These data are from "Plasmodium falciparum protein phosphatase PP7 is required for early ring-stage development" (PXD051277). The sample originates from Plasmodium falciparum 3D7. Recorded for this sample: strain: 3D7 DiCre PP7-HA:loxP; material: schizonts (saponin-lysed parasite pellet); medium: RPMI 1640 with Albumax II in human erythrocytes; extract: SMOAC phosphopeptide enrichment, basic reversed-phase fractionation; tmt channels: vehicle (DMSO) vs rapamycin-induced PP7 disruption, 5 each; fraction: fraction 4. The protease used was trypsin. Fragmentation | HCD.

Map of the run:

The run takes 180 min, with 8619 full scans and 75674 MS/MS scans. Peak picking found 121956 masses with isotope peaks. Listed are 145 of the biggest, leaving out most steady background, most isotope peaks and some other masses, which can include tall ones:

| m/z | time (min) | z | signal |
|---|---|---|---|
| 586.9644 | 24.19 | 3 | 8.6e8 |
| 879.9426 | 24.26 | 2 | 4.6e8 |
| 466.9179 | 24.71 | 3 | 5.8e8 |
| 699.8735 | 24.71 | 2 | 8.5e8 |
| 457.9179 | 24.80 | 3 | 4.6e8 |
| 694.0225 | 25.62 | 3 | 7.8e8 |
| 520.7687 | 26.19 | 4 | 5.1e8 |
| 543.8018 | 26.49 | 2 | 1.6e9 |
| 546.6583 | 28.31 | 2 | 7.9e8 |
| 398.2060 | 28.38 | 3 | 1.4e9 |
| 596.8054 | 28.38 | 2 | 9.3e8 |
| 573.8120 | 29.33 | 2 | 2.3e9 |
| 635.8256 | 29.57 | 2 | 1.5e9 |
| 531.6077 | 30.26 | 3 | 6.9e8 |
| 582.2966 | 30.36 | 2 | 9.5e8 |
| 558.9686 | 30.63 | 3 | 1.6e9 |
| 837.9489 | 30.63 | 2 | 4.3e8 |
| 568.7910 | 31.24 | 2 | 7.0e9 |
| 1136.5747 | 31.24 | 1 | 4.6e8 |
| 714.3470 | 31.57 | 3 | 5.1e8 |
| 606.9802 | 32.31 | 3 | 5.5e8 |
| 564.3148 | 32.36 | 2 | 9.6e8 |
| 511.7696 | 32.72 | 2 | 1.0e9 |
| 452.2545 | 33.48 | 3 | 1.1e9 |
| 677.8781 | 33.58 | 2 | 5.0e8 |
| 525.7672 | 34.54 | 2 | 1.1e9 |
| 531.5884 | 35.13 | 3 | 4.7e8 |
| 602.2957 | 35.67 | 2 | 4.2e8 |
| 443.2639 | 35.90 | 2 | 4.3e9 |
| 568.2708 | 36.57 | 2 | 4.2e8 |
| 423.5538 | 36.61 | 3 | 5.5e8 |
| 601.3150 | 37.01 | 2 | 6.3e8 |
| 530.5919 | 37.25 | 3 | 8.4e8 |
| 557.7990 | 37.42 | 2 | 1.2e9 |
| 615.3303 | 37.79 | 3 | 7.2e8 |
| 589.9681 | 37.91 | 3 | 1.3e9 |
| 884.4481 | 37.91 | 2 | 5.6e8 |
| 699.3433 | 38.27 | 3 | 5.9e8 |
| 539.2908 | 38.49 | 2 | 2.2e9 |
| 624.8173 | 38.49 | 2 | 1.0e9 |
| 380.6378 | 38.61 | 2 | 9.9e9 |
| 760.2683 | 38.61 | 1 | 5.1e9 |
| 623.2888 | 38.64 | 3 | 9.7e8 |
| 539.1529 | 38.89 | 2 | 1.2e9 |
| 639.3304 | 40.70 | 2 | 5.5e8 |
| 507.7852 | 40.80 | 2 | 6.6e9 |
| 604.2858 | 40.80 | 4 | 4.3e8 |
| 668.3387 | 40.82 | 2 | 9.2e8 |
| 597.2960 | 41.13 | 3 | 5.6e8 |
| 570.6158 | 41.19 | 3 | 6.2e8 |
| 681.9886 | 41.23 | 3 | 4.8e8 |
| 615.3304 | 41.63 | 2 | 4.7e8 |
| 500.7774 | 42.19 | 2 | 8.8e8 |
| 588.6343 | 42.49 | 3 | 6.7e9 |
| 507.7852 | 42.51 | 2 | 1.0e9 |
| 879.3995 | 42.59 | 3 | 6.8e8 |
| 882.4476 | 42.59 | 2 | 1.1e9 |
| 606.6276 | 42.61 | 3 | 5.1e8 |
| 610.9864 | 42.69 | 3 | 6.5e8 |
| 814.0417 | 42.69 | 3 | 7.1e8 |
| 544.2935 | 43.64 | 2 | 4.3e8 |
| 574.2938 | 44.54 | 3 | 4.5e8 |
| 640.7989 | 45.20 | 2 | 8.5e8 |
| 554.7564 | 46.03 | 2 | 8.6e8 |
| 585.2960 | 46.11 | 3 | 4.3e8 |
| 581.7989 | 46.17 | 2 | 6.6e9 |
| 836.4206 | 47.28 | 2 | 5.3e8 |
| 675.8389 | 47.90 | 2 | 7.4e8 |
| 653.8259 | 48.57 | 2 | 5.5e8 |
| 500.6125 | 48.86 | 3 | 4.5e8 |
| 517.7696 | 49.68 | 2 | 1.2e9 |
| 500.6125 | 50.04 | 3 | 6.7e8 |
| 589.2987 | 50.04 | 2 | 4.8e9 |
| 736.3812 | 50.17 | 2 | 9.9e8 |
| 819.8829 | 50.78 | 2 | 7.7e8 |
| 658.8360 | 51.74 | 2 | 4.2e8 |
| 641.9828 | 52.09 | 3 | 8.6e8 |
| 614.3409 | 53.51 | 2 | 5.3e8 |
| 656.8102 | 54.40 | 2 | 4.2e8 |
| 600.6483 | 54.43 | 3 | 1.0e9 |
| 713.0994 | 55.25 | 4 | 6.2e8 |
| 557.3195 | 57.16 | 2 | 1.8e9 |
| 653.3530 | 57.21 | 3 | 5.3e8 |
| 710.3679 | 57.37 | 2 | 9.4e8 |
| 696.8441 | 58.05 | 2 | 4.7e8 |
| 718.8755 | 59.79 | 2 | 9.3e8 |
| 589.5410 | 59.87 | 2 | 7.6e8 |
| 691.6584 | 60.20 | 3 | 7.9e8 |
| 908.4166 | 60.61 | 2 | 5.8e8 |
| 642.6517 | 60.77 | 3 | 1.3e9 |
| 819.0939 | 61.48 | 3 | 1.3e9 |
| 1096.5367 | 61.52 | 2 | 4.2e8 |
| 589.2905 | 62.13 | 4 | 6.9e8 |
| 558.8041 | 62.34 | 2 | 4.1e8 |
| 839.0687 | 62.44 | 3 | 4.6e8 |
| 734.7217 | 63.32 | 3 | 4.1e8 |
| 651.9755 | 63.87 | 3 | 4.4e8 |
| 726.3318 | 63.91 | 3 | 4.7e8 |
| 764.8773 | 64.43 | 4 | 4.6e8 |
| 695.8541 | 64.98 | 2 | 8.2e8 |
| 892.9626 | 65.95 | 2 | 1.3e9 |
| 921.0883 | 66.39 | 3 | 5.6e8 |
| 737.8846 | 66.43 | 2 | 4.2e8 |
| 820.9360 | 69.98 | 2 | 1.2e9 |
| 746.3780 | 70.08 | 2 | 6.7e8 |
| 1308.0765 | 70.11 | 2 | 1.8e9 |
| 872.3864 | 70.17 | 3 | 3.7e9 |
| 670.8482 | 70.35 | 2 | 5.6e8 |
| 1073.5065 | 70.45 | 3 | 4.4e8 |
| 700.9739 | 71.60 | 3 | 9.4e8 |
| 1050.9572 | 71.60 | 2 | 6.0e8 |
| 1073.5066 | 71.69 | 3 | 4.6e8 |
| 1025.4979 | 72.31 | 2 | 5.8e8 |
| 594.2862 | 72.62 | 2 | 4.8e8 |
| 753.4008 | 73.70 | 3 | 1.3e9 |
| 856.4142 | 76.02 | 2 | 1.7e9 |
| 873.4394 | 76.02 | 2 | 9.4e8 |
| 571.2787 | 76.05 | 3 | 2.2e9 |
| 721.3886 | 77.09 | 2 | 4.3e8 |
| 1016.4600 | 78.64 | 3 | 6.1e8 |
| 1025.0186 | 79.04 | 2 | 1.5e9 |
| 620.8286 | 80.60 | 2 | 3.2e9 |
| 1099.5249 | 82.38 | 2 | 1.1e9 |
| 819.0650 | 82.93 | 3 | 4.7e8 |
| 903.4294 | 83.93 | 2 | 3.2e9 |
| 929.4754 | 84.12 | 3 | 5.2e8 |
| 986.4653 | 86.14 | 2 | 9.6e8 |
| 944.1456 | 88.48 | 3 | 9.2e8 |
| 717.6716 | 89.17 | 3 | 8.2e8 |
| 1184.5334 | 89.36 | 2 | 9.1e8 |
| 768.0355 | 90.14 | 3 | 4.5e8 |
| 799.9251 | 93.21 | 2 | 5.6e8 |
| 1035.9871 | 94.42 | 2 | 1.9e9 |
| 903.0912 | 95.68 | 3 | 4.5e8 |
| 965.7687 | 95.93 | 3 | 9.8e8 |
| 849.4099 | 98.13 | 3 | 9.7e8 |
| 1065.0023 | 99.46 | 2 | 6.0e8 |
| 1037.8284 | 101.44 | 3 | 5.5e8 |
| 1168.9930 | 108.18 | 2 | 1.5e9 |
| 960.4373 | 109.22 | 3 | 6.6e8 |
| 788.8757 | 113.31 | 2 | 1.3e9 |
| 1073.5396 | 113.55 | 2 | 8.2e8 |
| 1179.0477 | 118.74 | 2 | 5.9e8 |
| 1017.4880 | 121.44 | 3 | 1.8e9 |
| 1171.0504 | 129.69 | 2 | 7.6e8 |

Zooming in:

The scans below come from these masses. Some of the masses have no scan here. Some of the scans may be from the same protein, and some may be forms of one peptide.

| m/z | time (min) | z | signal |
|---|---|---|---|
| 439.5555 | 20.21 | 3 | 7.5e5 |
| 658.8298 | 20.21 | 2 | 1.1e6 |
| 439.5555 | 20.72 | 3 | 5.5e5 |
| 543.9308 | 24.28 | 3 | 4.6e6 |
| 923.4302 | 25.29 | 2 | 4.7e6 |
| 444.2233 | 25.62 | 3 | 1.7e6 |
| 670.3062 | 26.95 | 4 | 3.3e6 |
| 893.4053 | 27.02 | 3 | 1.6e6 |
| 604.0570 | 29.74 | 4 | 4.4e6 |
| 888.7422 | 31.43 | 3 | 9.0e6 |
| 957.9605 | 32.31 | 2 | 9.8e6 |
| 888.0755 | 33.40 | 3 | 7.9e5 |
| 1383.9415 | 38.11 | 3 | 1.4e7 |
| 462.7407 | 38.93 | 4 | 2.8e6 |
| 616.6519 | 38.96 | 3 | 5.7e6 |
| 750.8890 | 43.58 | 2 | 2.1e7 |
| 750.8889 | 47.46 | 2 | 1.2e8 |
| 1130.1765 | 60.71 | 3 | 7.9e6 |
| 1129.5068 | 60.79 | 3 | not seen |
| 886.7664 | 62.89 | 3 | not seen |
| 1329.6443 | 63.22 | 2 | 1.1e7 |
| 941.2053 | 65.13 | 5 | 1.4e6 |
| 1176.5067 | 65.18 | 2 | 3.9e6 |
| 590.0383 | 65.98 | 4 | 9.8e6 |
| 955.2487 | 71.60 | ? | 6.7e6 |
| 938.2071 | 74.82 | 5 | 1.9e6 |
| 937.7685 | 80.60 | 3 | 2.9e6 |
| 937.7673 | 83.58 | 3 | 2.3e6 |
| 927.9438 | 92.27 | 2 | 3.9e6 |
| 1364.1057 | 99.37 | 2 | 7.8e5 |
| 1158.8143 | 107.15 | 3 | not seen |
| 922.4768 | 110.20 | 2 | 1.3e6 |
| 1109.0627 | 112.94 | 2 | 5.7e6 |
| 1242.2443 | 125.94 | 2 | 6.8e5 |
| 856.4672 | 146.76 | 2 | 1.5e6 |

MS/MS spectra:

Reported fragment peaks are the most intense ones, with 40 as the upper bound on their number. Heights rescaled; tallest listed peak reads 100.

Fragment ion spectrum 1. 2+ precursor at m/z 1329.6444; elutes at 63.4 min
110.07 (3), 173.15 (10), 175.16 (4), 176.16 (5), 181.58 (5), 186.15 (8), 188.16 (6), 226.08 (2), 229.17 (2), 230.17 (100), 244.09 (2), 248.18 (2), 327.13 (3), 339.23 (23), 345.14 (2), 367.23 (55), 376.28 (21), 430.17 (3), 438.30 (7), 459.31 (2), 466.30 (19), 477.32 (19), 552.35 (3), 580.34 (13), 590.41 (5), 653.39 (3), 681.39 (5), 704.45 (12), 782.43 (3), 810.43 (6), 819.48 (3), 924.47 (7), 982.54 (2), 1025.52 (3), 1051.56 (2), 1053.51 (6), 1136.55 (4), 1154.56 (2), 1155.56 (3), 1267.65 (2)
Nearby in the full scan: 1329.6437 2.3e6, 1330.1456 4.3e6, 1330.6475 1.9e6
Fragment ions:
ion	m/z
imm(H)	110.07
int(EN-H2O)	226.08
cleaved tag	230.17
int(EN)	244.09
int(NTE-H2O)	327.13
a1	339.23
int(NTE)	345.14
b1	367.23
y1	376.28
a2	438.30
y2-H2O	459.31
b2	466.30
y2	477.32
a3	552.35
b3	580.34
y3	590.41
a4	653.39
b4	681.39
y4	704.45
a5	782.43
b5	810.43
y5	819.48
b6	924.47
y6	982.54
a7	1025.52
y7-H3PO4	1051.56
b7	1053.51
b8-H2O	1136.55
b8	1154.56
b8+i	1155.56
b9	1267.65
Peptide call: [TMT6plex]-HVNTENETIQNS[Phospho]YDNITK[TMT6plex]
How sure: 98%
Alternative assignments: none

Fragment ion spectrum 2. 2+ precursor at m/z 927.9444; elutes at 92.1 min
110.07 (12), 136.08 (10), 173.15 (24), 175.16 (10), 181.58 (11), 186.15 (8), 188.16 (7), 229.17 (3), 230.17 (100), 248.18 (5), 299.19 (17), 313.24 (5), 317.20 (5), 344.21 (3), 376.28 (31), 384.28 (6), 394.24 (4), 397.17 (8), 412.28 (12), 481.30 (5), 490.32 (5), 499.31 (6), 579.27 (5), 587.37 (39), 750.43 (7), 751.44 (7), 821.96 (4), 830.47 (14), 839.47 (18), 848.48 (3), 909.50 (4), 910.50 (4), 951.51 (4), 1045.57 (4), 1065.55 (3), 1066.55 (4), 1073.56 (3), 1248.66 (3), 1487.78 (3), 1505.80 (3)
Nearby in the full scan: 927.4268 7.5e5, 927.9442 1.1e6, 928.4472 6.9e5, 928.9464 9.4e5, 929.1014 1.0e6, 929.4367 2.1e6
Fragment ions:
ion	m/z
imm(Y)	136.08
cleaved tag	230.17
y1	376.28
b1	397.17
b2-H3PO4	412.28
y2	490.32
b3-H3PO4	579.27
y3	587.37
y4	750.43
y6	951.51
y7	1065.55
Peptide call: [TMT6plex]-S[Phospho]IS[Phospho]INSNYPNK[TMT6plex]
How sure: 98%
Alternative assignments: none

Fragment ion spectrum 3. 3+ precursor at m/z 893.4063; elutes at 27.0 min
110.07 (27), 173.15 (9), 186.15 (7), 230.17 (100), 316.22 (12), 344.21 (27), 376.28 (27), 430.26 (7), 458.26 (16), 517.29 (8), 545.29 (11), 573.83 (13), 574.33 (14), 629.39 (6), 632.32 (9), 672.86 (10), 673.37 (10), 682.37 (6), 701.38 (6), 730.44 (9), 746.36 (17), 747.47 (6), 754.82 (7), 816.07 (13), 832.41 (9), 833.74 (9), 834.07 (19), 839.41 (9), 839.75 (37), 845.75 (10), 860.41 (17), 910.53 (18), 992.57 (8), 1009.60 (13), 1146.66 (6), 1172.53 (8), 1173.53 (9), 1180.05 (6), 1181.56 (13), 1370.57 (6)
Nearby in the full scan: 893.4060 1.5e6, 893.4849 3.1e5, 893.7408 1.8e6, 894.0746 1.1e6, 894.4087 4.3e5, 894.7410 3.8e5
Fragment ions:
ion	m/z
imm(H)	110.07
cleaved tag	230.17
a1	316.22
b1	344.21
y1	376.28
a2	430.26
b2	458.26
a3	517.29
b3	545.29
y7(2+)	573.83
y7(2+)+i	574.33
y3-NH3	629.39
b4	632.32
y9-H3PO4(2+)	672.86
y9-H3PO4(2+)+i	673.37
y4-NH3	730.44
b5	746.36
y4	747.47
a6	832.41
b6	860.41
y5	910.53
y6-NH3	992.57
y6	1009.60
y7	1146.66
Peptide call: [TMT6plex]-NNSSNNM[Oxidation]NDS[Phospho]EHVYTNRK[TMT6plex]
How sure: 99%
Alternative assignments: none

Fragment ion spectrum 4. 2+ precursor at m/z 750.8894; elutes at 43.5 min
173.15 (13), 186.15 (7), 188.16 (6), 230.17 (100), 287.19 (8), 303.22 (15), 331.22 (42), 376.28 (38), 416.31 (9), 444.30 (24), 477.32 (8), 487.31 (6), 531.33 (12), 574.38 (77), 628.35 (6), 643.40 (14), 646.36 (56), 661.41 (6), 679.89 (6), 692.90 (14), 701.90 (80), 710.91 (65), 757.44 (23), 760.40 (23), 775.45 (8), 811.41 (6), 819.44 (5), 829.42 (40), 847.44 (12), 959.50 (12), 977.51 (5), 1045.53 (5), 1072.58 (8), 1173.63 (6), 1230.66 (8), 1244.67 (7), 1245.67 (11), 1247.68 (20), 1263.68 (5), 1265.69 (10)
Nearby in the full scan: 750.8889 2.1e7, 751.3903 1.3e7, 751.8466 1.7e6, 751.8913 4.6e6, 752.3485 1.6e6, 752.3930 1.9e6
Fragment ions:
ion	m/z
cleaved tag	230.17
a1	303.22
b1	331.22
y1	376.28
a2	416.31
b2	444.30
y2	477.32
b3	531.33
y3	574.38
b4-H2O	628.35
y4-H3PO4	643.40
b4	646.36
precursor-H3PO4(2+)	701.90
y5-H3PO4	757.44
b5	760.40
b6-H3PO4	829.42
y7-H3PO4	959.50
y8-H3PO4	1072.58
Peptide call: [TMT6plex]-TLSDNS[Phospho]PTK[TMT6plex]
How sure: 99%
Alternative assignments: none

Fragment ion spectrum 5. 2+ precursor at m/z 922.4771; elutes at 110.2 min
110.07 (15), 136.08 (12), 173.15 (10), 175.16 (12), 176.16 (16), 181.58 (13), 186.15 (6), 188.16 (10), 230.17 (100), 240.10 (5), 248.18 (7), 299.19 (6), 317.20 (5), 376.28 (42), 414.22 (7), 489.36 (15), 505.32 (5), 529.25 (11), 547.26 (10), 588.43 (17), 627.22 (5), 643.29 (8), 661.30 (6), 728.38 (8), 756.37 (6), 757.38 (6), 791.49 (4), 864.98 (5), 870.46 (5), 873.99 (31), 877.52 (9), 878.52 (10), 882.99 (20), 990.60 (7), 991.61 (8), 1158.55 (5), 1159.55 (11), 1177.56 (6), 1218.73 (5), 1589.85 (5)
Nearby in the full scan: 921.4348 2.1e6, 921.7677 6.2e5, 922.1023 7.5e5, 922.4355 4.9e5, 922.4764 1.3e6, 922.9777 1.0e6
Fragment ions:
ion	m/z
cleaved tag	230.17
y1	376.28
b2-H3PO4	414.22
y2	489.36
b3-H3PO4	529.25
y3	588.43
b3	627.22
b4-H3PO4	643.29
b5-H3PO4	756.37
y6	877.52
y7	990.60
b9-H3PO4	1158.55
Peptide call: [TMT6plex]-S[Phospho]DDNILSSDVLK[TMT6plex]
How sure: 99%
Alternative assignments: none

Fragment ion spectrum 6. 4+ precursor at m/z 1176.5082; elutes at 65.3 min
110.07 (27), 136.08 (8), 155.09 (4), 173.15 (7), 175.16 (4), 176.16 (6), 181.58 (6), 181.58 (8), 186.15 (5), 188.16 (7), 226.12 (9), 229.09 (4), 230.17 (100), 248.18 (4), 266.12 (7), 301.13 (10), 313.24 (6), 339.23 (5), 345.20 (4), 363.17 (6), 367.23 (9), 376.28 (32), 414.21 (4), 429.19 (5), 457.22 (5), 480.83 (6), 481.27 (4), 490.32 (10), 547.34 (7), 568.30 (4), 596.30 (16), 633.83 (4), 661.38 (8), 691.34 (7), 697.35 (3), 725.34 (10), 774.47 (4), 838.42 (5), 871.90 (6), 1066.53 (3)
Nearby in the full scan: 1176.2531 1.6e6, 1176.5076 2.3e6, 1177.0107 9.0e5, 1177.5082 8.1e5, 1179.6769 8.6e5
Fragment ions:
ion	m/z
imm(H)	110.07
imm(Y)	136.08
cleaved tag	230.17
a1	339.23
b1	367.23
y1	376.28
y4(2+)	480.83
b2	481.27
a3	568.30
b3	596.30
b7-H3PO4(2+)	633.83
b8-H3PO4(2+)	691.34
Peptide call: [TMT6plex]-HNDS[Phospho]K[TMT6plex]EDDM[Oxidation]YDPQYENDDDDDDDGDNDLNK[TMT6plex]K[TMT6plex] selected as M+1
How sure: 60%
Alternative assignments: none

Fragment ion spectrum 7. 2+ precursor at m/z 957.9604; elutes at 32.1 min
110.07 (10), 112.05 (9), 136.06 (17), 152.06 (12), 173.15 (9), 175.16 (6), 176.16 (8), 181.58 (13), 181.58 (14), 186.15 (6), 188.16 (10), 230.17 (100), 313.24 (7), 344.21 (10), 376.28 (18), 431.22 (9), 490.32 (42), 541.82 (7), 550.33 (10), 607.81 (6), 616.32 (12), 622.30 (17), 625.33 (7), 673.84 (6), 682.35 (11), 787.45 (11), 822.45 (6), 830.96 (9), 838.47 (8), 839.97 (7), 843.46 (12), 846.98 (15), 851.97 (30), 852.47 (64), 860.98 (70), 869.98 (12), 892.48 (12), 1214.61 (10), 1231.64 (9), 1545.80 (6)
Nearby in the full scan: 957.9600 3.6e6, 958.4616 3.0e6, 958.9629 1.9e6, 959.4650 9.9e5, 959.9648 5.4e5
Fragment ions: none made
Peptide call: no peptide assigned

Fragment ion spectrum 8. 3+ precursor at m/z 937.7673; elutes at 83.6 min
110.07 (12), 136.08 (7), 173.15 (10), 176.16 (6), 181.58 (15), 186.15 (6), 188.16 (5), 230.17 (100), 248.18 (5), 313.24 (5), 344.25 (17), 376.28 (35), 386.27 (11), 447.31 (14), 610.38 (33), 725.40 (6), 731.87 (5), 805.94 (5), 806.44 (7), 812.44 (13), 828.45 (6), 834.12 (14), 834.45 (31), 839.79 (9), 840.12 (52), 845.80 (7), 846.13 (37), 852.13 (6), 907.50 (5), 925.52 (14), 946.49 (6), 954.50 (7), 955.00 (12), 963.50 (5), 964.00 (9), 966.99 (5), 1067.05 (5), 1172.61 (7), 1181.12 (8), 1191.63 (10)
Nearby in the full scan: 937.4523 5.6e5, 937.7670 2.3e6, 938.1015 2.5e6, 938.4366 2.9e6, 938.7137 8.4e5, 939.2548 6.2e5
Fragment ions:
ion	m/z
imm(Y)	136.08
cleaved tag	230.17
y1	376.28
b1	386.27
y2	447.31
y3	610.38
y4	725.40
y12(2+)	805.94
y12(2+)+i	806.44
y5	812.44
y6	925.52
Peptide call: [TMT6plex]-RTVS[Phospho]S[Phospho]NS[Phospho]TRNNSILSDYAK[TMT6plex]
How sure: 10%
Alternative assignments: [TMT6plex]-RT[Phospho]VSS[Phospho]NS[Phospho]TRNNSILSDYAK[TMT6plex] (prob. 10%); [TMT6plex]-RT[Phospho]VS[Phospho]SNS[Phospho]TRNNSILSDYAK[TMT6plex] (prob. 10%); [TMT6plex]-RT[Phospho]VS[Phospho]S[Phospho]NSTRNNSILSDYAK[TMT6plex] (prob. 5%)
Too few site-determining ions to place the modification firmly.

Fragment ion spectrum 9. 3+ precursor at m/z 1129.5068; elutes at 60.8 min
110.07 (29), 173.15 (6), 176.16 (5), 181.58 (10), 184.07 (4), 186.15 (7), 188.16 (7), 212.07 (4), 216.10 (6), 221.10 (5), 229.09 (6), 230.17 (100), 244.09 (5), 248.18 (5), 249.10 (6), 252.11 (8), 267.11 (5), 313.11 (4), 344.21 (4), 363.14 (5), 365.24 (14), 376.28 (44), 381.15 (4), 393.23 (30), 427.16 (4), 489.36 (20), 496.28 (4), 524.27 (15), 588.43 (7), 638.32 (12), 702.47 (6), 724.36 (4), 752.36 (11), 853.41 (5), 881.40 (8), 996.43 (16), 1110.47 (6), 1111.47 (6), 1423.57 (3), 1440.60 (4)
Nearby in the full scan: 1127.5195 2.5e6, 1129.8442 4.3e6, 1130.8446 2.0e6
Fragment ions:
ion	m/z
imm(H)	110.07
int(NT)	216.10
int(NN)	229.09
cleaved tag	230.17
int(NE)	244.09
int(EH-H2O)	249.10
int(HN)	252.11
int(EH)	267.11
int(NEH-H2O)	363.14
a1	365.24
y1	376.28
int(NEH)	381.15
b1	393.23
y2	489.36
a2	496.28
b2	524.27
y3	588.43
b3	638.32
y4	702.47
a4	724.36
b4	752.36
a5	853.41
b5	881.40
b6	996.43
b7	1110.47
b7+i	1111.47
Peptide call: [TMT6plex]-YMNNEDNTNNINEHNNNS[Phospho]NENVIK[TMT6plex]
How sure: 70%
Alternative assignments: [TMT6plex]-YMNNEDNT[Phospho]NNINEHNNNSNENVIK[TMT6plex] (prob. 20%)
Too few site-determining ions to place the modification firmly.

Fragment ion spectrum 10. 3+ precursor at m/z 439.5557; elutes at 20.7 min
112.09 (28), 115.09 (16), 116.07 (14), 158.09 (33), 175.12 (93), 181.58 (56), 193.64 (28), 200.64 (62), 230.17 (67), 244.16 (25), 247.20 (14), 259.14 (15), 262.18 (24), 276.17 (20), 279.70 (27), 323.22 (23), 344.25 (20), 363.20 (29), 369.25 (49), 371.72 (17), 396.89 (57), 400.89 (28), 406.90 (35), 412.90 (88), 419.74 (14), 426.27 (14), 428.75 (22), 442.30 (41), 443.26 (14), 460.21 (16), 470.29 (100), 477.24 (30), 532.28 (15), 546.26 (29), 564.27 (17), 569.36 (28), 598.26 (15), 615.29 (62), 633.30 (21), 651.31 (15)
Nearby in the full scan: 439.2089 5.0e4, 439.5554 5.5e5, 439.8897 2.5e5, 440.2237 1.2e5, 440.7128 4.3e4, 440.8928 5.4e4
Fragment ions:
ion	m/z
imm(R-NH3)	112.09
y1-NH3	158.09
y1	175.12
b1(2+)	193.64
b2(2+)	244.16
y2-NH3	259.14
y2	276.17
y3	363.20
b5-H3PO4(2+)	371.72
precursor-H3PO4(3+)	406.90
b6-H3PO4(2+)	428.75
y4-NH3	460.21
b2-NH3	470.29
y4	477.24
y5-H2O	546.26
y5	564.27
b3-NH3	569.36
y6-H3PO4	633.30
Peptide call: [TMT6plex]-RTVS[Phospho]SNSTR
How sure: 60%
Alternative assignments: [TMT6plex]-RTVSS[Phospho]NSTR (prob. 35%)
Too few site-determining ions to place the modification firmly.

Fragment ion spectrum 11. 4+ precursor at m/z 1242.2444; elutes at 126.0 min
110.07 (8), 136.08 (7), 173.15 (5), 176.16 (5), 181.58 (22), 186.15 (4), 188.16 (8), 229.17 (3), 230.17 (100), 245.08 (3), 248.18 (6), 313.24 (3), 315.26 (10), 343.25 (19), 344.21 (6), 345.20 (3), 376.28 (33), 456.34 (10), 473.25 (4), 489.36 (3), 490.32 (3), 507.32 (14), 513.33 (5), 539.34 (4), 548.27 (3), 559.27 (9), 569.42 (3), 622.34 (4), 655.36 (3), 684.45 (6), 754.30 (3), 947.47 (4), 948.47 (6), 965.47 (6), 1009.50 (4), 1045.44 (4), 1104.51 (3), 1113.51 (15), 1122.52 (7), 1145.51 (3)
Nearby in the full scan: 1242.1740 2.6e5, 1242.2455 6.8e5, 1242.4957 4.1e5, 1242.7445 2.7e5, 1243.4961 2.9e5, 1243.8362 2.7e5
Fragment ions: none made
Peptide call: no reliable match

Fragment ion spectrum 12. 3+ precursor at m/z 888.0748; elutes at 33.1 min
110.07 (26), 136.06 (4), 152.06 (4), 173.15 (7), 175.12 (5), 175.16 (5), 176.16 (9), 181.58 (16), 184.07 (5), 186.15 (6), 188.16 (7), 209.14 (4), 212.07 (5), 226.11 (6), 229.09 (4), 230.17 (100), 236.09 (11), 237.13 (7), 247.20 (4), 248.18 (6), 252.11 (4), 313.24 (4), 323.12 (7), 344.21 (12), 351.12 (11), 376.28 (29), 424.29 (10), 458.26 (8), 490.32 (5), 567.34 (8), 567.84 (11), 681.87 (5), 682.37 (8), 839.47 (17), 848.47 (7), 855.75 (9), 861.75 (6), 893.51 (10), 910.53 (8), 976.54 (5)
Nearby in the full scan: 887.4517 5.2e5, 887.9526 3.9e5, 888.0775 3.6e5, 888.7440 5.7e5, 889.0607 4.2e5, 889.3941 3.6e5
Fragment ions:
ion	m/z
imm(H)	110.07
cleaved tag	230.17
b1	344.21
y1	376.28
b2	458.26
y9(2+)	681.87
y9(2+)+i	682.37
y5-NH3	893.51
y5	910.53
Peptide call: [TMT6plex]-NNS[Phospho]SNNMNDSEHVYTNRK[TMT6plex]
How sure: 50%
Alternative assignments: [TMT6plex]-NNSS[Phospho]NNMNDSEHVYTNRK[TMT6plex] (prob. 40%)
Too few site-determining ions to place the modification firmly.

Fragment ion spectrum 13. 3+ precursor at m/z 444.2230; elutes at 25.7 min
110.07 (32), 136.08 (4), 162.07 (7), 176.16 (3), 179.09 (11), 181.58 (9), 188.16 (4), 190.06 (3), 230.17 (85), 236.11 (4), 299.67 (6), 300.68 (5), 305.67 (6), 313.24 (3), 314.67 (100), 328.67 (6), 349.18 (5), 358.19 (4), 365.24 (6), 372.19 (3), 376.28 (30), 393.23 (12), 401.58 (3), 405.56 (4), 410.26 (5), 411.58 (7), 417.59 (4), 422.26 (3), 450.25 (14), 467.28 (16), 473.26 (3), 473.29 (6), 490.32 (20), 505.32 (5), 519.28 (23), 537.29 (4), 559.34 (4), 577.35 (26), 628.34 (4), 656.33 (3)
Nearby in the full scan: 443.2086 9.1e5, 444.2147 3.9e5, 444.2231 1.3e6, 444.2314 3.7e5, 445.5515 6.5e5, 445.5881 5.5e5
Fragment ions:
ion	m/z
imm(H)	110.07
imm(Y)	136.08
cleaved tag	230.17
b4-H3PO4(2+)	328.67
a1	365.24
b5-H3PO4(2+)	372.19
y1	376.28
b1	393.23
a2	422.26
b2	450.25
y2-NH3	473.29
y2	490.32
b3-H3PO4	519.28
y3-H2O	559.34
y3	577.35
b4-H3PO4	656.33
Peptide call: [TMT6plex]-YGS[Phospho]HSNK[TMT6plex]
How sure: 95%
Alternative assignments: [TMT6plex]-YGSHS[Phospho]NK[TMT6plex] (prob. 5%)
Too few site-determining ions to place the modification firmly.

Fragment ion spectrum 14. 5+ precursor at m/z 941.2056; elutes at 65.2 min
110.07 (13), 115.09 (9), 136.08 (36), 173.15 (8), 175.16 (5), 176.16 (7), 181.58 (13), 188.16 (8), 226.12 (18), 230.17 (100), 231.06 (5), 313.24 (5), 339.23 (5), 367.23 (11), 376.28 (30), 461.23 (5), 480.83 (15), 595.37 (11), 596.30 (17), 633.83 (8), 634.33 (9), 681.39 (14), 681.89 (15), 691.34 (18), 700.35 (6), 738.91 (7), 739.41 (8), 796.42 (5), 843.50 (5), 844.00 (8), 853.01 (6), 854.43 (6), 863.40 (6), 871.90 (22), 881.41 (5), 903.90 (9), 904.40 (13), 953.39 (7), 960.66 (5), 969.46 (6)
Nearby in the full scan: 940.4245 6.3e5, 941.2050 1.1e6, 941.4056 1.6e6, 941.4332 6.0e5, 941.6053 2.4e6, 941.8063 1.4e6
Fragment ions:
ion	m/z
imm(H)	110.07
imm(Y)	136.08
cleaved tag	230.17
a1	339.23
b1	367.23
y1	376.28
y4(2+)	480.83
y6(2+)	595.37
b3	596.30
b7-H3PO4(2+)	633.83
b7-H3PO4(2+)+i	634.33
y8(2+)	681.39
y8(2+)+i	681.89
b8-H3PO4(2+)	691.34
y9(2+)	738.91
y9(2+)+i	739.41
y10(2+)	796.42
b11-H3PO4(2+)	903.90
b11-H3PO4(2+)+i	904.40
y4	960.66
Peptide call: [TMT6plex]-HNDS[Phospho]K[TMT6plex]EDDM[Oxidation]YDPQYENDDDDDDDGDNDLNK[TMT6plex]K[TMT6plex]
How sure: 90%
Alternative assignments: none

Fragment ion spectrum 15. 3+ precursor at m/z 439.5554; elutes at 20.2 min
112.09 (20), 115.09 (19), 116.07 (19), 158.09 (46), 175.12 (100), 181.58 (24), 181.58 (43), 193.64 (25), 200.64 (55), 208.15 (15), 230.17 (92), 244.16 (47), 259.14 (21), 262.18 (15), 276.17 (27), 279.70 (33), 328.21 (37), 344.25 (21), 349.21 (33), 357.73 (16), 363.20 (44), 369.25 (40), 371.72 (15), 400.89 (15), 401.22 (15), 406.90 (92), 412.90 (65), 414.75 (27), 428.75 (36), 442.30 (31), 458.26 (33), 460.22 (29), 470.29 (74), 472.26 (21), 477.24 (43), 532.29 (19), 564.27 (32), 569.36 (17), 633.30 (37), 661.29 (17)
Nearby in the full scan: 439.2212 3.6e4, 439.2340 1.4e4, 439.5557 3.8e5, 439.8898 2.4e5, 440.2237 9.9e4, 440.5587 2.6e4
Fragment ions:
ion	m/z
imm(R-NH3)	112.09
y1-NH3	158.09
y1	175.12
b1(2+)	193.64
b2(2+)	244.16
y2-NH3	259.14
y2	276.17
b4-H3PO4(2+)	328.21
y3	363.20
b5-H3PO4(2+)	371.72
precursor-H3PO4(3+)	406.90
b6-H3PO4(2+)	428.75
y4-NH3	460.22
b2-NH3	470.29
b7-H3PO4(2+)	472.26
y4	477.24
y5	564.27
b3-NH3	569.36
y6-H3PO4	633.30
Peptide call: [TMT6plex]-RTVS[Phospho]SNSTR
How sure: 98%
Alternative assignments: none

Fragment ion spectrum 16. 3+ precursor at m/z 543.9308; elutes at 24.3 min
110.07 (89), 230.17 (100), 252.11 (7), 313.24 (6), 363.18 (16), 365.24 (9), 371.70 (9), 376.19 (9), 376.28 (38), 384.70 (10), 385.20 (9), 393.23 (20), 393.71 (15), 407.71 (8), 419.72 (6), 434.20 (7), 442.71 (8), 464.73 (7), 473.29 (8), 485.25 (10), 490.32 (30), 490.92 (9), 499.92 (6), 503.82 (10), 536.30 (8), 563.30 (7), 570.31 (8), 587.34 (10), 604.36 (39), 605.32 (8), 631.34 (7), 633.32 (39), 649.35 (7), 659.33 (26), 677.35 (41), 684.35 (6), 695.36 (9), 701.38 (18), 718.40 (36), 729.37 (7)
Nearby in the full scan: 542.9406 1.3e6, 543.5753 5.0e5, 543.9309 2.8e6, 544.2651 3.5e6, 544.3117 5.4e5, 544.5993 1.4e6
Fragment ions:
ion	m/z
imm(H)	110.07
cleaved tag	230.17
int(NH)	252.11
a1	365.24
y1	376.28
b1	393.23
b5-H3PO4(2+)	407.71
y5-NH3(2+)	419.72
b6-H3PO4(2+)	464.73
y2-NH3	473.29
y2	490.32
b3-H3PO4	563.30
y3-NH3	587.34
y3	604.36
b4-H3PO4	677.35
y4-NH3	701.38
y4	718.40
Peptide call: [TMT6plex]-YTS[Phospho]NHNNNK[TMT6plex]
How sure: 65%
Alternative assignments: [TMT6plex]-YT[Phospho]SNHNNNK[TMT6plex] (prob. 30%)
Too few site-determining ions to place the modification firmly.

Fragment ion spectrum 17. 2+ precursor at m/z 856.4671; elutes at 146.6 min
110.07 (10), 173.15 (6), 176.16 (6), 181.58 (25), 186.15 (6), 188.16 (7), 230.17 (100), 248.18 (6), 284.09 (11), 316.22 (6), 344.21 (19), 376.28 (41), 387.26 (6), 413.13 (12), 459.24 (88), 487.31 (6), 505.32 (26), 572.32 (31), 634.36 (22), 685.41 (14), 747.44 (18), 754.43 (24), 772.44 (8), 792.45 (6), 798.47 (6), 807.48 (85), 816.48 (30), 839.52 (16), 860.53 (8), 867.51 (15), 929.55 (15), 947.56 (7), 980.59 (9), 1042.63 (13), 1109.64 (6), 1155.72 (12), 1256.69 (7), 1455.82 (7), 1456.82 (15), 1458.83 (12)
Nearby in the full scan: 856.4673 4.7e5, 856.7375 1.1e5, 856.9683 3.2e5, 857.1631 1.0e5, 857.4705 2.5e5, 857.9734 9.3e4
Fragment ions:
ion	m/z
cleaved tag	230.17
a1	316.22
b1	344.21
y1	376.28
b2	459.24
y2-H2O	487.31
y2	505.32
b3	572.32
y3	634.36
b4	685.41
y4	747.44
b5-H3PO4	754.43
precursor-H3PO4(2+)	807.48
y5	860.53
b6-H3PO4	867.51
y6-H3PO4	929.55
b7-H3PO4	980.59
y7-H3PO4	1042.63
b8-H3PO4	1109.64
y8-H3PO4	1155.72
Peptide call: [TMT6plex]-NDLLS[Phospho]IIEEK[TMT6plex]
How sure: 99%
Alternative assignments: none

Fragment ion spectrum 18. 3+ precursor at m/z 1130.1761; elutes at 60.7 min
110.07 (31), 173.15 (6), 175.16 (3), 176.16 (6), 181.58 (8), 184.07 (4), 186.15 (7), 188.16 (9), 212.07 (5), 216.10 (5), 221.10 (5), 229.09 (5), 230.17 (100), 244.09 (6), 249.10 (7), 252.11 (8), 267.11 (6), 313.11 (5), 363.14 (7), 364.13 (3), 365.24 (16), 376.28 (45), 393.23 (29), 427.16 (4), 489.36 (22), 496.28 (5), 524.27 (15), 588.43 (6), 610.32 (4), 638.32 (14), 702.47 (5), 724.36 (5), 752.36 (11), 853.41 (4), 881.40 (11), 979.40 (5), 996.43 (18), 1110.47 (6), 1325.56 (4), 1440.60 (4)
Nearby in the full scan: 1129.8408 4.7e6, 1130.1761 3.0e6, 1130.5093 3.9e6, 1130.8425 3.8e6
Fragment ions:
ion	m/z
imm(H)	110.07
int(NT)	216.10
int(NN)	229.09
cleaved tag	230.17
int(NE)	244.09
int(EH-H2O)	249.10
int(HN)	252.11
int(EH)	267.11
a1	365.24
y1	376.28
b1	393.23
y2	489.36
a2	496.28
b2	524.27
y3	588.43
a3	610.32
b3	638.32
y4	702.47
a4	724.36
b4	752.36
a5	853.41
b5	881.40
b6-NH3	979.40
b6	996.43
b7	1110.47
b9	1325.56
Peptide call: [TMT6plex]-YMNNEDNTNNINEHNNNS[Phospho]NENVIK[TMT6plex] selected as M+2
How sure: 80%
Alternative assignments: [TMT6plex]-YMNNEDNTNN[Deamidated]INEHNNNS[Phospho]NENVIK[TMT6plex] selected as M+1 (prob. 5%)
The 1 Da shift has two readings: isotope or deamidation.

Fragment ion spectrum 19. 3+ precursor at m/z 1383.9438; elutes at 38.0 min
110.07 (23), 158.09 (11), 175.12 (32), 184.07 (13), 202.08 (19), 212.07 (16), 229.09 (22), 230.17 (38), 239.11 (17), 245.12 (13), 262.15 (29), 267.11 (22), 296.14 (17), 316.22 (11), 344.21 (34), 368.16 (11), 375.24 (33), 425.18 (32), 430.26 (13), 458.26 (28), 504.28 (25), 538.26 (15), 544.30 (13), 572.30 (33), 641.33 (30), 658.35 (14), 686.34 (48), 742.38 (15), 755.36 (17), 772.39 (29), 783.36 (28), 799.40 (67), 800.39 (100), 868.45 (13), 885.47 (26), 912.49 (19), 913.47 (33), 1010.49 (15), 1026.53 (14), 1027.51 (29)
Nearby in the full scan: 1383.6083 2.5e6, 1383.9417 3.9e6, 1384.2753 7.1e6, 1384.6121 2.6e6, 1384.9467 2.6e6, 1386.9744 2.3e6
Fragment ions: none made
Peptide call: no reliable match
Seems to contain ions of: [TMT6plex]-NNNNNINSNSSSNSNNFDDEQNNNNNNIGTHEISR, charge 3, m/z 1383.61; its peaks: y1 175.12, y2 262.15, y3 375.24, b2 458.26, y4 504.28, b3 572.30, y5 641.33, b4 686.34, y6 742.38, y7 799.40, b5 800.39, y8 912.49, b6 913.47, y9 1026.53, b7 1027.51

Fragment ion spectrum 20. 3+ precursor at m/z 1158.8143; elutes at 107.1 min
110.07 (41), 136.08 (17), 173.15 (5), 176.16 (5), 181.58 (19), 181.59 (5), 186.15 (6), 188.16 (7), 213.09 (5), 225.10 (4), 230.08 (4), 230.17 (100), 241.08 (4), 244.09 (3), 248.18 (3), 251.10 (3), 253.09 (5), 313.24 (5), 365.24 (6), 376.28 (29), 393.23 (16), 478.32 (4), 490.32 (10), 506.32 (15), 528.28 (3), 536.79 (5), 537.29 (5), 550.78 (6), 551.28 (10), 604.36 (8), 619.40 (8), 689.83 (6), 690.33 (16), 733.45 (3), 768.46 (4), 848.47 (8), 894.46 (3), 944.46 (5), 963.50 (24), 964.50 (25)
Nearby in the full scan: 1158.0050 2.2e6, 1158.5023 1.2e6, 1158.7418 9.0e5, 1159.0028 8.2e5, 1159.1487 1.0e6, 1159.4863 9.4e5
Fragment ions:
ion	m/z
imm(H)	110.07
imm(Y)	136.08
int(DH-CO)	225.10
int(ND)	230.08
cleaved tag	230.17
int(YS)	251.10
int(DH)	253.09
a1	365.24
y1	376.28
b1	393.23
a2	478.32
y2	490.32
b2	506.32
b7(2+)	550.78
y3	604.36
b3	619.40
b9(2+)	689.83
b4	733.45
b5	848.47
b6	963.50
b6+i	964.50
Peptide call: [TMT6plex]-YIINDDHYDY[Phospho]EIC[Carbamidomethyl]NNYSS[Phospho]SDNNK[TMT6plex]
How sure: 10%
Alternative assignments: [TMT6plex]-YIINDDHYDYEIC[Carbamidomethyl]NNYS[Phospho]S[Phospho]SDNNK[TMT6plex] (prob. 10%); [TMT6plex]-YIINDDHYDYEIC[Carbamidomethyl]NNYS[Phospho]SS[Phospho]DNNK[TMT6plex] (prob. 10%); [TMT6plex]-YIINDDHYDYEIC[Carbamidomethyl]NNYSS[Phospho]S[Phospho]DNNK[TMT6plex] (prob. 10%)
Too few site-determining ions to place the modification firmly.

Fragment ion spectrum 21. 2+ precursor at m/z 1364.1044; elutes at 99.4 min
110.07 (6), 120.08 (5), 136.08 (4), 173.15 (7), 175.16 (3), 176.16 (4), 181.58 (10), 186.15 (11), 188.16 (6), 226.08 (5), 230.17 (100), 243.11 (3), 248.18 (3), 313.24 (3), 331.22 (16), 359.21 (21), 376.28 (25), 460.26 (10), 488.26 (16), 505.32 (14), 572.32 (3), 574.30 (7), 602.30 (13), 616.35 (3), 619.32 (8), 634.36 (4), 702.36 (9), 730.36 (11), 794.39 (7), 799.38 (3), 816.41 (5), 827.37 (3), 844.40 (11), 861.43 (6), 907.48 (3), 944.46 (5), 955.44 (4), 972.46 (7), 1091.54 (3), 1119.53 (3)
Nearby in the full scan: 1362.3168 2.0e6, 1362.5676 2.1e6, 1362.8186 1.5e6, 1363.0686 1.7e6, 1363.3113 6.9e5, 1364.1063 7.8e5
Fragment ions:
ion	m/z
imm(F)	120.08
cleaved tag	230.17
int(NQ)	243.11
a1	331.22
b1	359.21
y1	376.28
a2	460.26
b2	488.26
y2	505.32
a3	574.30
b3	602.30
y3-H2O	616.35
y3	634.36
a4	702.36
b4	730.36
y4	794.39
a5	816.41
b5-NH3	827.37
b5	844.40
y5	907.48
a6	944.46
b6-NH3	955.44
b6	972.46
a7	1091.54
b7	1119.53
Peptide call: [TMT6plex]-EENQNQFT[Phospho]GDFSNLC[Carbamidomethyl]EEK[TMT6plex]
How sure: 60%
Alternative assignments: [TMT6plex]-EENQNQFTGDFS[Phospho]NLC[Carbamidomethyl]EEK[TMT6plex] (prob. 40%)
Too few site-determining ions to place the modification firmly.

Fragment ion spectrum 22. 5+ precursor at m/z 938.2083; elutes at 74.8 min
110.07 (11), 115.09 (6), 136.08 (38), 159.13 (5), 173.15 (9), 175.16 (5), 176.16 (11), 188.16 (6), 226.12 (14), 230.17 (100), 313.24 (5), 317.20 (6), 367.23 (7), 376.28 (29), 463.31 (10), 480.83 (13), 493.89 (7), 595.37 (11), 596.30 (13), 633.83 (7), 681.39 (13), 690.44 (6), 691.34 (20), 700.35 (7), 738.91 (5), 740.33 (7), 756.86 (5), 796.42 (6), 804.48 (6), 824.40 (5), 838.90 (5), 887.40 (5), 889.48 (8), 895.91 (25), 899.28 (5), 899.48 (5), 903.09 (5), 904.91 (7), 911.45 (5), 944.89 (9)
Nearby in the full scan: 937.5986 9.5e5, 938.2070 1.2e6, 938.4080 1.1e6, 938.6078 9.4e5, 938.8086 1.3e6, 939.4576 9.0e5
Fragment ions:
ion	m/z
imm(H)	110.07
imm(Y)	136.08
int(PQ)	226.12
cleaved tag	230.17
b1	367.23
y1	376.28
y4(2+)	480.83
b8(3+)	493.89
y6(2+)	595.37
b3	596.30
b7-H3PO4(2+)	633.83
y8(2+)	681.39
b8-H3PO4(2+)	691.34
y9(2+)	738.91
b8(2+)	740.33
b9-H3PO4(2+)	756.86
y10(2+)	796.42
b11-H3PO4(2+)	895.91
y12(2+)	911.45
b11(2+)	944.89
Peptide call: [TMT6plex]-HNDS[Phospho]K[TMT6plex]EDDMYDPQYENDDDDDDDGDNDLNK[TMT6plex]K[TMT6plex] selected as M+1
How sure: 85%
Alternative assignments: none

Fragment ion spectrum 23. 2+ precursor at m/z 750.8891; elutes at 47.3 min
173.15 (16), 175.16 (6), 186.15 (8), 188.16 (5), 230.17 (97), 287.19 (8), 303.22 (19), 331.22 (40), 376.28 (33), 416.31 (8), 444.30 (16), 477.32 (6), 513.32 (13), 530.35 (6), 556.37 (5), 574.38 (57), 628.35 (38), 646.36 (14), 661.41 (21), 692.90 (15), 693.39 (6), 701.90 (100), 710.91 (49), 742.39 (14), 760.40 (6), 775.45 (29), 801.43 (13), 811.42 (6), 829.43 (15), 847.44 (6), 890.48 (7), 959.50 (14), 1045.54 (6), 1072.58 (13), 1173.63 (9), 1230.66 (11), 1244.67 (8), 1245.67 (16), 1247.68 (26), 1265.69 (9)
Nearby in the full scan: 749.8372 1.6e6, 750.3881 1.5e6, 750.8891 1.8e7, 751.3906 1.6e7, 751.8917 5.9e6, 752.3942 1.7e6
The same precursor as scan 4, but 4 min later. A modification may sit on another residue here, which would move the fragments between the two sites. The peaks in common include that scan's b1, b2, y1, y2 and y3.
Fragment ions:
ion	m/z
cleaved tag	230.17
a1	303.22
b1	331.22
y1	376.28
a2	416.31
b2	444.30
y2	477.32
b3-H3PO4	513.32
y3-H2O	556.37
y3	574.38
b4-H3PO4	628.35
y4	661.41
precursor-H3PO4(2+)	701.90
b5-H3PO4	742.39
y5	775.45
b6-H3PO4	829.43
y6	890.48
y7-H3PO4	959.50
y8-H3PO4	1072.58
Peptide call: [TMT6plex]-TLS[Phospho]DNSPTK[TMT6plex]
How sure: 99%
Alternative assignments: none

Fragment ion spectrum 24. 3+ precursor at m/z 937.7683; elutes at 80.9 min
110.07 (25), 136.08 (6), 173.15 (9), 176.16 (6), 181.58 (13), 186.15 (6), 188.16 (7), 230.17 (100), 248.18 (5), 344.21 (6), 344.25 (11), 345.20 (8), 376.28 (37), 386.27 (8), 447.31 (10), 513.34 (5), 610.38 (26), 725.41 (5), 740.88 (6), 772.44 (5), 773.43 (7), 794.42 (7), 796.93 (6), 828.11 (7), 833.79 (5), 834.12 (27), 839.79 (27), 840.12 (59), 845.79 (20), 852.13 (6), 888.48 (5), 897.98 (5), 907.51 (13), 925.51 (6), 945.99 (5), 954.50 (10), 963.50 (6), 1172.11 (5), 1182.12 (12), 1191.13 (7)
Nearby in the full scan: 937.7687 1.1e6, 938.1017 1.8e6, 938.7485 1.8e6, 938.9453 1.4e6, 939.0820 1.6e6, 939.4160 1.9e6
Fragment ions:
ion	m/z
imm(Y)	136.08
cleaved tag	230.17
y1	376.28
b1	386.27
y2	447.31
y3	610.38
y4	725.41
y5-H3PO4	794.42
y12-H3PO4(2+)	796.93
y6-H3PO4	907.51
Peptide call: [TMT6plex]-RTVS[Phospho]SNS[Phospho]TRNNSILS[Phospho]DYAK[TMT6plex]
How sure: 15%
Alternative assignments: [TMT6plex]-RTVSS[Phospho]NS[Phospho]TRNNSILS[Phospho]DYAK[TMT6plex] (prob. 10%); [TMT6plex]-RT[Phospho]VSSNS[Phospho]TRNNSILS[Phospho]DYAK[TMT6plex] (prob. 10%); [TMT6plex]-RTVS[Phospho]S[Phospho]NSTRNNSILS[Phospho]DYAK[TMT6plex] (prob. 10%)
Too few site-determining ions to place the modification firmly.

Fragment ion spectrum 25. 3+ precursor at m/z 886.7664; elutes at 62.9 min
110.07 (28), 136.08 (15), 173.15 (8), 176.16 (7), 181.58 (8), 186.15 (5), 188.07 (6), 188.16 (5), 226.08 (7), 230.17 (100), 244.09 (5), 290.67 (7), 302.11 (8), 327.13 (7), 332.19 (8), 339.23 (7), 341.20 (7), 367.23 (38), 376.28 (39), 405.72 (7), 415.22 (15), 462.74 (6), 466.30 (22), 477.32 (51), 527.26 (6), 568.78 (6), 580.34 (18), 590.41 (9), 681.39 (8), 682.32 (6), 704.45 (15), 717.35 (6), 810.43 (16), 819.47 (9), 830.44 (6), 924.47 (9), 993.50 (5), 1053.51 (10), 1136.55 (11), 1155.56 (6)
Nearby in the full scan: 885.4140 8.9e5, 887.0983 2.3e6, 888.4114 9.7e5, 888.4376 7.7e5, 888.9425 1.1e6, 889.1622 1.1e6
Same neutral mass as scan 1, at another charge. A modification may sit on another residue here, which would move the fragments between the two sites. Recurring here: that scan's b5, b6, b7, y1, y2, y3, y4 and y5.
Fragment ions:
ion	m/z
imm(H)	110.07
imm(Y)	136.08
int(EN-H2O)	226.08
cleaved tag	230.17
int(EN)	244.09
b3(2+)	290.67
b4-H2O(2+)	332.19
a1	339.23
b4(2+)	341.20
b1	367.23
y1	376.28
b5(2+)	405.72
b6(2+)	462.74
b2	466.30
y2	477.32
b7(2+)	527.26
b8-H3PO4(2+)	568.78
b3	580.34
y3	590.41
b4	681.39
y4	704.45
b5	810.43
y5	819.47
b6	924.47
b7	1053.51
b8-H3PO4	1136.55
Peptide call: [TMT6plex]-HVNTENET[Phospho]IQNSYDNITK[TMT6plex]
How sure: 85%
Alternative assignments: [TMT6plex]-HVNTENETIQNS[Phospho]YDNITK[TMT6plex] (prob. 10%)
Too few site-determining ions to place the modification firmly.

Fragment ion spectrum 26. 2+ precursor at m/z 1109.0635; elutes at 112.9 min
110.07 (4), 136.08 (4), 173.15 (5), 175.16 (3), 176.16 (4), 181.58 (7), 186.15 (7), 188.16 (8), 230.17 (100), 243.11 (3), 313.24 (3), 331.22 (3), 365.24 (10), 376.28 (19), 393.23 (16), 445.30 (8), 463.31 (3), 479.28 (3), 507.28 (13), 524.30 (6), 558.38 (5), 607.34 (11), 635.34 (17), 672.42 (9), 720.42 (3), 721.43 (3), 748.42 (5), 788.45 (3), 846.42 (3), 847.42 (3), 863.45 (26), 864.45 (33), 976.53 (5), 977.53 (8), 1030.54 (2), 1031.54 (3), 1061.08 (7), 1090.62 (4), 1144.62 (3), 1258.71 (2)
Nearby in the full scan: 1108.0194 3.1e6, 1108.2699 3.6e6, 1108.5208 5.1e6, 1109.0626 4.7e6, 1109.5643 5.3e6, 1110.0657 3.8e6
Fragment ions:
ion	m/z
imm(Y)	136.08
cleaved tag	230.17
int(NQ)	243.11
a1	365.24
y1	376.28
b1	393.23
y2-H3PO4	445.30
a2	479.28
b2	507.28
y3-H3PO4	558.38
a3	607.34
b3	635.34
y4-H3PO4	672.42
a4	720.42
b4	748.42
b5-NH3	846.42
y12-NH3(2+)	847.42
b5	863.45
b6	976.53
y7-H3PO4	1030.54
Peptide call: [TMT6plex]-YNQIDILNEDNLS[Phospho]K[TMT6plex]
How sure: 99%
Alternative assignments: none

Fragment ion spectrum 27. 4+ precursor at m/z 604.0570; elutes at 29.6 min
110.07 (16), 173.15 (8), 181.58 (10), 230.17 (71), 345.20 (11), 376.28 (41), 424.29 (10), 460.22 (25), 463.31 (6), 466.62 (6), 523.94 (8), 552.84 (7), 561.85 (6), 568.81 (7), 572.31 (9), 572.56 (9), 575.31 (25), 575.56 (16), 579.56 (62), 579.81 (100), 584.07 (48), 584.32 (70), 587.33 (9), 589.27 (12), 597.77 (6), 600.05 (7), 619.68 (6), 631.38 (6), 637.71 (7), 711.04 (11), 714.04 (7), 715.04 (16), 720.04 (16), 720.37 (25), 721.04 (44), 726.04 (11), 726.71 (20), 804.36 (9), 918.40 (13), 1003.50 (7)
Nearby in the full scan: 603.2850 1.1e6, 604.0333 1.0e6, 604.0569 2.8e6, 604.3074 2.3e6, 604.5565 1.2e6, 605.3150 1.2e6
Fragment ions:
ion	m/z
imm(H)	110.07
cleaved tag	230.17
b1	345.20
y1	376.28
y3(2+)	424.29
b2	460.22
y6-H3PO4(2+)	552.84
y10(3+)	575.31
precursor-H3PO4(4+)	579.56
precursor-H3PO4(4+)+i	579.81
b3	589.27
b8-NH3(2+)	597.77
b5	804.36
b6	918.40
Peptide call: [TMT6plex]-DDETNNHRTSS[Phospho]NK[TMT6plex]K[TMT6plex]
How sure: 40%
Alternative assignments: [TMT6plex]-DDETNNHRTS[Phospho]SNK[TMT6plex]K[TMT6plex] (prob. 30%); [TMT6plex]-DDETNNHRT[Phospho]SSNK[TMT6plex]K[TMT6plex] (prob. 25%)
Too few site-determining ions to place the modification firmly.

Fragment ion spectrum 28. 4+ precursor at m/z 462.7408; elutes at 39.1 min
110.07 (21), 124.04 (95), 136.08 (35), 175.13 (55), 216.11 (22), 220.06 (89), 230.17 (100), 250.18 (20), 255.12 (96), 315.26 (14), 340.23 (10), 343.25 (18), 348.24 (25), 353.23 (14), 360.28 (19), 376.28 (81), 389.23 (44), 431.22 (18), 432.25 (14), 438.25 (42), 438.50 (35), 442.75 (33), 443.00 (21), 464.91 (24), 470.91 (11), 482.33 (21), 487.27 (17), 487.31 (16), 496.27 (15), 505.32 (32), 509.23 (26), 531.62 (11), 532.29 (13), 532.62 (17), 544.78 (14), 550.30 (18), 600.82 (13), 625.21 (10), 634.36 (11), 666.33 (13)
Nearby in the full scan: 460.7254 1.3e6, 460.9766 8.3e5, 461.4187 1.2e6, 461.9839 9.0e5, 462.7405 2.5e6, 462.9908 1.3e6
Fragment ions:
ion	m/z
imm(Y)	136.08
cleaved tag	230.17
b2(2+)	250.18
a1	315.26
b1	343.25
y1	376.28
b4(2+)	389.23
precursor-H3PO4(4+)	438.25
precursor-H3PO4(4+)+i	438.50
b2-NH3	482.33
y6-H3PO4(2+)	487.27
y2-H2O	487.31
y2	505.32
y7-H3PO4(2+)	544.78
y3	634.36
Peptide call: [TMT6plex]-IRYDS[Phospho]RNEEK[TMT6plex]
How sure: 99%
Alternative assignments: none

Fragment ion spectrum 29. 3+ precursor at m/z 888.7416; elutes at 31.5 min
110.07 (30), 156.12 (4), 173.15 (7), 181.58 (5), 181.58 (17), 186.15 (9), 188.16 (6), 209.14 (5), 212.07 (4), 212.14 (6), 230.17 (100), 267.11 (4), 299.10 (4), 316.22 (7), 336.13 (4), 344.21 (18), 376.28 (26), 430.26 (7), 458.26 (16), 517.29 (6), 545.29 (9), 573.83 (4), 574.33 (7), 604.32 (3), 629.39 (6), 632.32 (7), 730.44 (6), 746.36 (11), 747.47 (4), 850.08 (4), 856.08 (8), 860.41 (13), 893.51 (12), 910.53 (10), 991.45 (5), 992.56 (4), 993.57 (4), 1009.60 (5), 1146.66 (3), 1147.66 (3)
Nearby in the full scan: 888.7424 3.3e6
Fragment ions:
ion	m/z
imm(H)	110.07
cleaved tag	230.17
int(EH)	267.11
a1	316.22
b1	344.21
y1	376.28
a2	430.26
b2	458.26
a3	517.29
b3	545.29
y7(2+)	573.83
y7(2+)+i	574.33
a4	604.32
y3-NH3	629.39
b4	632.32
y4-NH3	730.44
b5	746.36
y4	747.47
b6	860.41
y5-NH3	893.51
y5	910.53
b7	991.45
y6	1009.60
y7	1146.66
y7+i	1147.66
Peptide call: [TMT6plex]-NNSSNNMNDS[Phospho]EHVYTNRK[TMT6plex] selected as M+2
How sure: 99%
Alternative assignments: none

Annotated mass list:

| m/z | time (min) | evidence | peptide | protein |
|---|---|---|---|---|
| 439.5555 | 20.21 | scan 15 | [TMT6plex]-RTVS[Phospho]SNSTR | Uncharacterized protein (Q8ILA8) |
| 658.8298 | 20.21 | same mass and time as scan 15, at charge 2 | [TMT6plex]-RTVS[Phospho]SNSTR | Uncharacterized protein (Q8ILA8) |
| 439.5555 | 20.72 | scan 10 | [TMT6plex]-RTVS[Phospho]SNSTR (site uncertain) | Uncharacterized protein (Q8ILA8) |
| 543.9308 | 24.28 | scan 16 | [TMT6plex]-YTS[Phospho]NHNNNK[TMT6plex] (site uncertain) | Uncharacterized protein (Q8ILA8) |
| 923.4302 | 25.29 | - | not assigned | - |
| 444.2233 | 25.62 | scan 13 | [TMT6plex]-YGS[Phospho]HSNK[TMT6plex] (site uncertain) | SANT domain-containing protein (Q8IID3) |
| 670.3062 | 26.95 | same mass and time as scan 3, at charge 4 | [TMT6plex]-NNSSNNM[Oxidation]NDS[Phospho]EHVYTNRK[TMT6plex] | Uncharacterized protein (Q8ILA8) |
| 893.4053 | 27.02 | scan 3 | [TMT6plex]-NNSSNNM[Oxidation]NDS[Phospho]EHVYTNRK[TMT6plex] | Uncharacterized protein (Q8ILA8) |
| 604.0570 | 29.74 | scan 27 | [TMT6plex]-DDETNNHRTSS[Phospho]NK[TMT6plex]K[TMT6plex] (site uncertain) | Calcium/calmodulin-dependent protein kinase, putative (Q8IIV3) |
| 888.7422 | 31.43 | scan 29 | [TMT6plex]-NNSSNNMNDS[Phospho]EHVYTNRK[TMT6plex] selected as M+2 | Uncharacterized protein (Q8ILA8) |
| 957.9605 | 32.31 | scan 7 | not assigned | - |
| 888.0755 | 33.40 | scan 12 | [TMT6plex]-NNS[Phospho]SNNMNDSEHVYTNRK[TMT6plex] (site uncertain) | Uncharacterized protein (Q8ILA8) |
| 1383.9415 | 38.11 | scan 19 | not assigned | - |
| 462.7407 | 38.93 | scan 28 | [TMT6plex]-IRYDS[Phospho]RNEEK[TMT6plex] | Calcium/calmodulin-dependent protein kinase, putative (Q8IIV3) |
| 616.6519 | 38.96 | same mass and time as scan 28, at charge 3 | [TMT6plex]-IRYDS[Phospho]RNEEK[TMT6plex] | Calcium/calmodulin-dependent protein kinase, putative (Q8IIV3) |
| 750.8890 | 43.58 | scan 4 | [TMT6plex]-TLSDNS[Phospho]PTK[TMT6plex] | Uncharacterized protein (Q8ILA8) |
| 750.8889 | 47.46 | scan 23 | [TMT6plex]-TLS[Phospho]DNSPTK[TMT6plex] | Uncharacterized protein (Q8ILA8) |
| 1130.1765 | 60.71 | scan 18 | [TMT6plex]-YMNNEDNTNNINEHNNNS[Phospho]NENVIK[TMT6plex] selected as M+2 (uncertain) | SANT domain-containing protein (Q8IID3) |
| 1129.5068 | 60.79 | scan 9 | [TMT6plex]-YMNNEDNTNNINEHNNNS[Phospho]NENVIK[TMT6plex] (site uncertain) | SANT domain-containing protein (Q8IID3) |
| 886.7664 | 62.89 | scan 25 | [TMT6plex]-HVNTENET[Phospho]IQNSYDNITK[TMT6plex] (site uncertain) | Uncharacterized protein (Q8ILA8) |
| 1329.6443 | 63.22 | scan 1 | [TMT6plex]-HVNTENETIQNS[Phospho]YDNITK[TMT6plex] | Uncharacterized protein (Q8ILA8) |
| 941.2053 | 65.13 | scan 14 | [TMT6plex]-HNDS[Phospho]K[TMT6plex]EDDM[Oxidation]YDPQYENDDDDDDDGDNDLNK[TMT6plex]K[TMT6plex] | SANT domain-containing protein (Q8IID3) |
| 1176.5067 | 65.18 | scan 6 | [TMT6plex]-HNDS[Phospho]K[TMT6plex]EDDM[Oxidation]YDPQYENDDDDDDDGDNDLNK[TMT6plex]K[TMT6plex] selected as M+1 (uncertain) | SANT domain-containing protein (Q8IID3), if the peptide is right |
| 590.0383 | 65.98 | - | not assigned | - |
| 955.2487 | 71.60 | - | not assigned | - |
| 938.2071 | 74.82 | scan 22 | [TMT6plex]-HNDS[Phospho]K[TMT6plex]EDDMYDPQYENDDDDDDDGDNDLNK[TMT6plex]K[TMT6plex] selected as M+1 | SANT domain-containing protein (Q8IID3) |
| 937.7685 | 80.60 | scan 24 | [TMT6plex]-RTVS[Phospho]SNS[Phospho]TRNNSILS[Phospho]DYAK[TMT6plex] (only a guess) | Uncharacterized protein (Q8ILA8), if the peptide is right |
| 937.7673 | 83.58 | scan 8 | [TMT6plex]-RTVS[Phospho]S[Phospho]NS[Phospho]TRNNSILSDYAK[TMT6plex] (only a guess) | Uncharacterized protein (Q8ILA8), if the peptide is right |
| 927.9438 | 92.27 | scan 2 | [TMT6plex]-S[Phospho]IS[Phospho]INSNYPNK[TMT6plex] | Calcium/calmodulin-dependent protein kinase, putative (Q8IIV3) |
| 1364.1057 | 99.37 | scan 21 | [TMT6plex]-EENQNQFT[Phospho]GDFSNLC[Carbamidomethyl]EEK[TMT6plex] (site uncertain) | SANT domain-containing protein (Q8IID3) |
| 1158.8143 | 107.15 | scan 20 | [TMT6plex]-YIINDDHYDY[Phospho]EIC[Carbamidomethyl]NNYSS[Phospho]SDNNK[TMT6plex] (only a guess) | Calcium/calmodulin-dependent protein kinase, putative (Q8IIV3), if the peptide is right |
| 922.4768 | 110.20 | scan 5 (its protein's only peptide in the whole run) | [TMT6plex]-S[Phospho]DDNILSSDVLK[TMT6plex] | Pre-mRNA-splicing factor PRP46, putative (O97334) (rests on one peptide) |
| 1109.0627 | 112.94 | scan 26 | [TMT6plex]-YNQIDILNEDNLS[Phospho]K[TMT6plex] | Uncharacterized protein (Q8ILA8) |
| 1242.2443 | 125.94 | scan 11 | not assigned | - |
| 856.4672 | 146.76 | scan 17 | [TMT6plex]-NDLLS[Phospho]IIEEK[TMT6plex] | Uncharacterized protein (Q8ILA8) |

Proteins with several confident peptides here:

- Scans 1, 3, 4, 10, 12, 15, 16, 17, 23, 25, 26 and 29: 7 peptides of Uncharacterized protein (PF3D7_1435600, Q8ILA8). These scans cover residues 968-977, 1322-1330, 1405-1413, 1506-1523, 1536-1549, 1566-1583 and 1730-1738 of its 1788 residues. Scans 8 and 24 may belong here too.
- Scans 2, 27 and 28: 3 peptides of Calcium/calmodulin-dependent protein kinase, putative (PF3D7_1104900, Q8IIV3). These scans cover residues 23-33, 615-628 and 1352-1361 of its 1620 residues. Scan 20 may belong here too.
- Scans 9, 13, 14, 18, 21 and 22: 4 peptides of SANT domain-containing protein (PF3D7_1123000, Q8IID3). These scans cover residues 289-306, 440-446, 774-804 and 954-977 of its 2467 residues. Scan 6 may belong here too.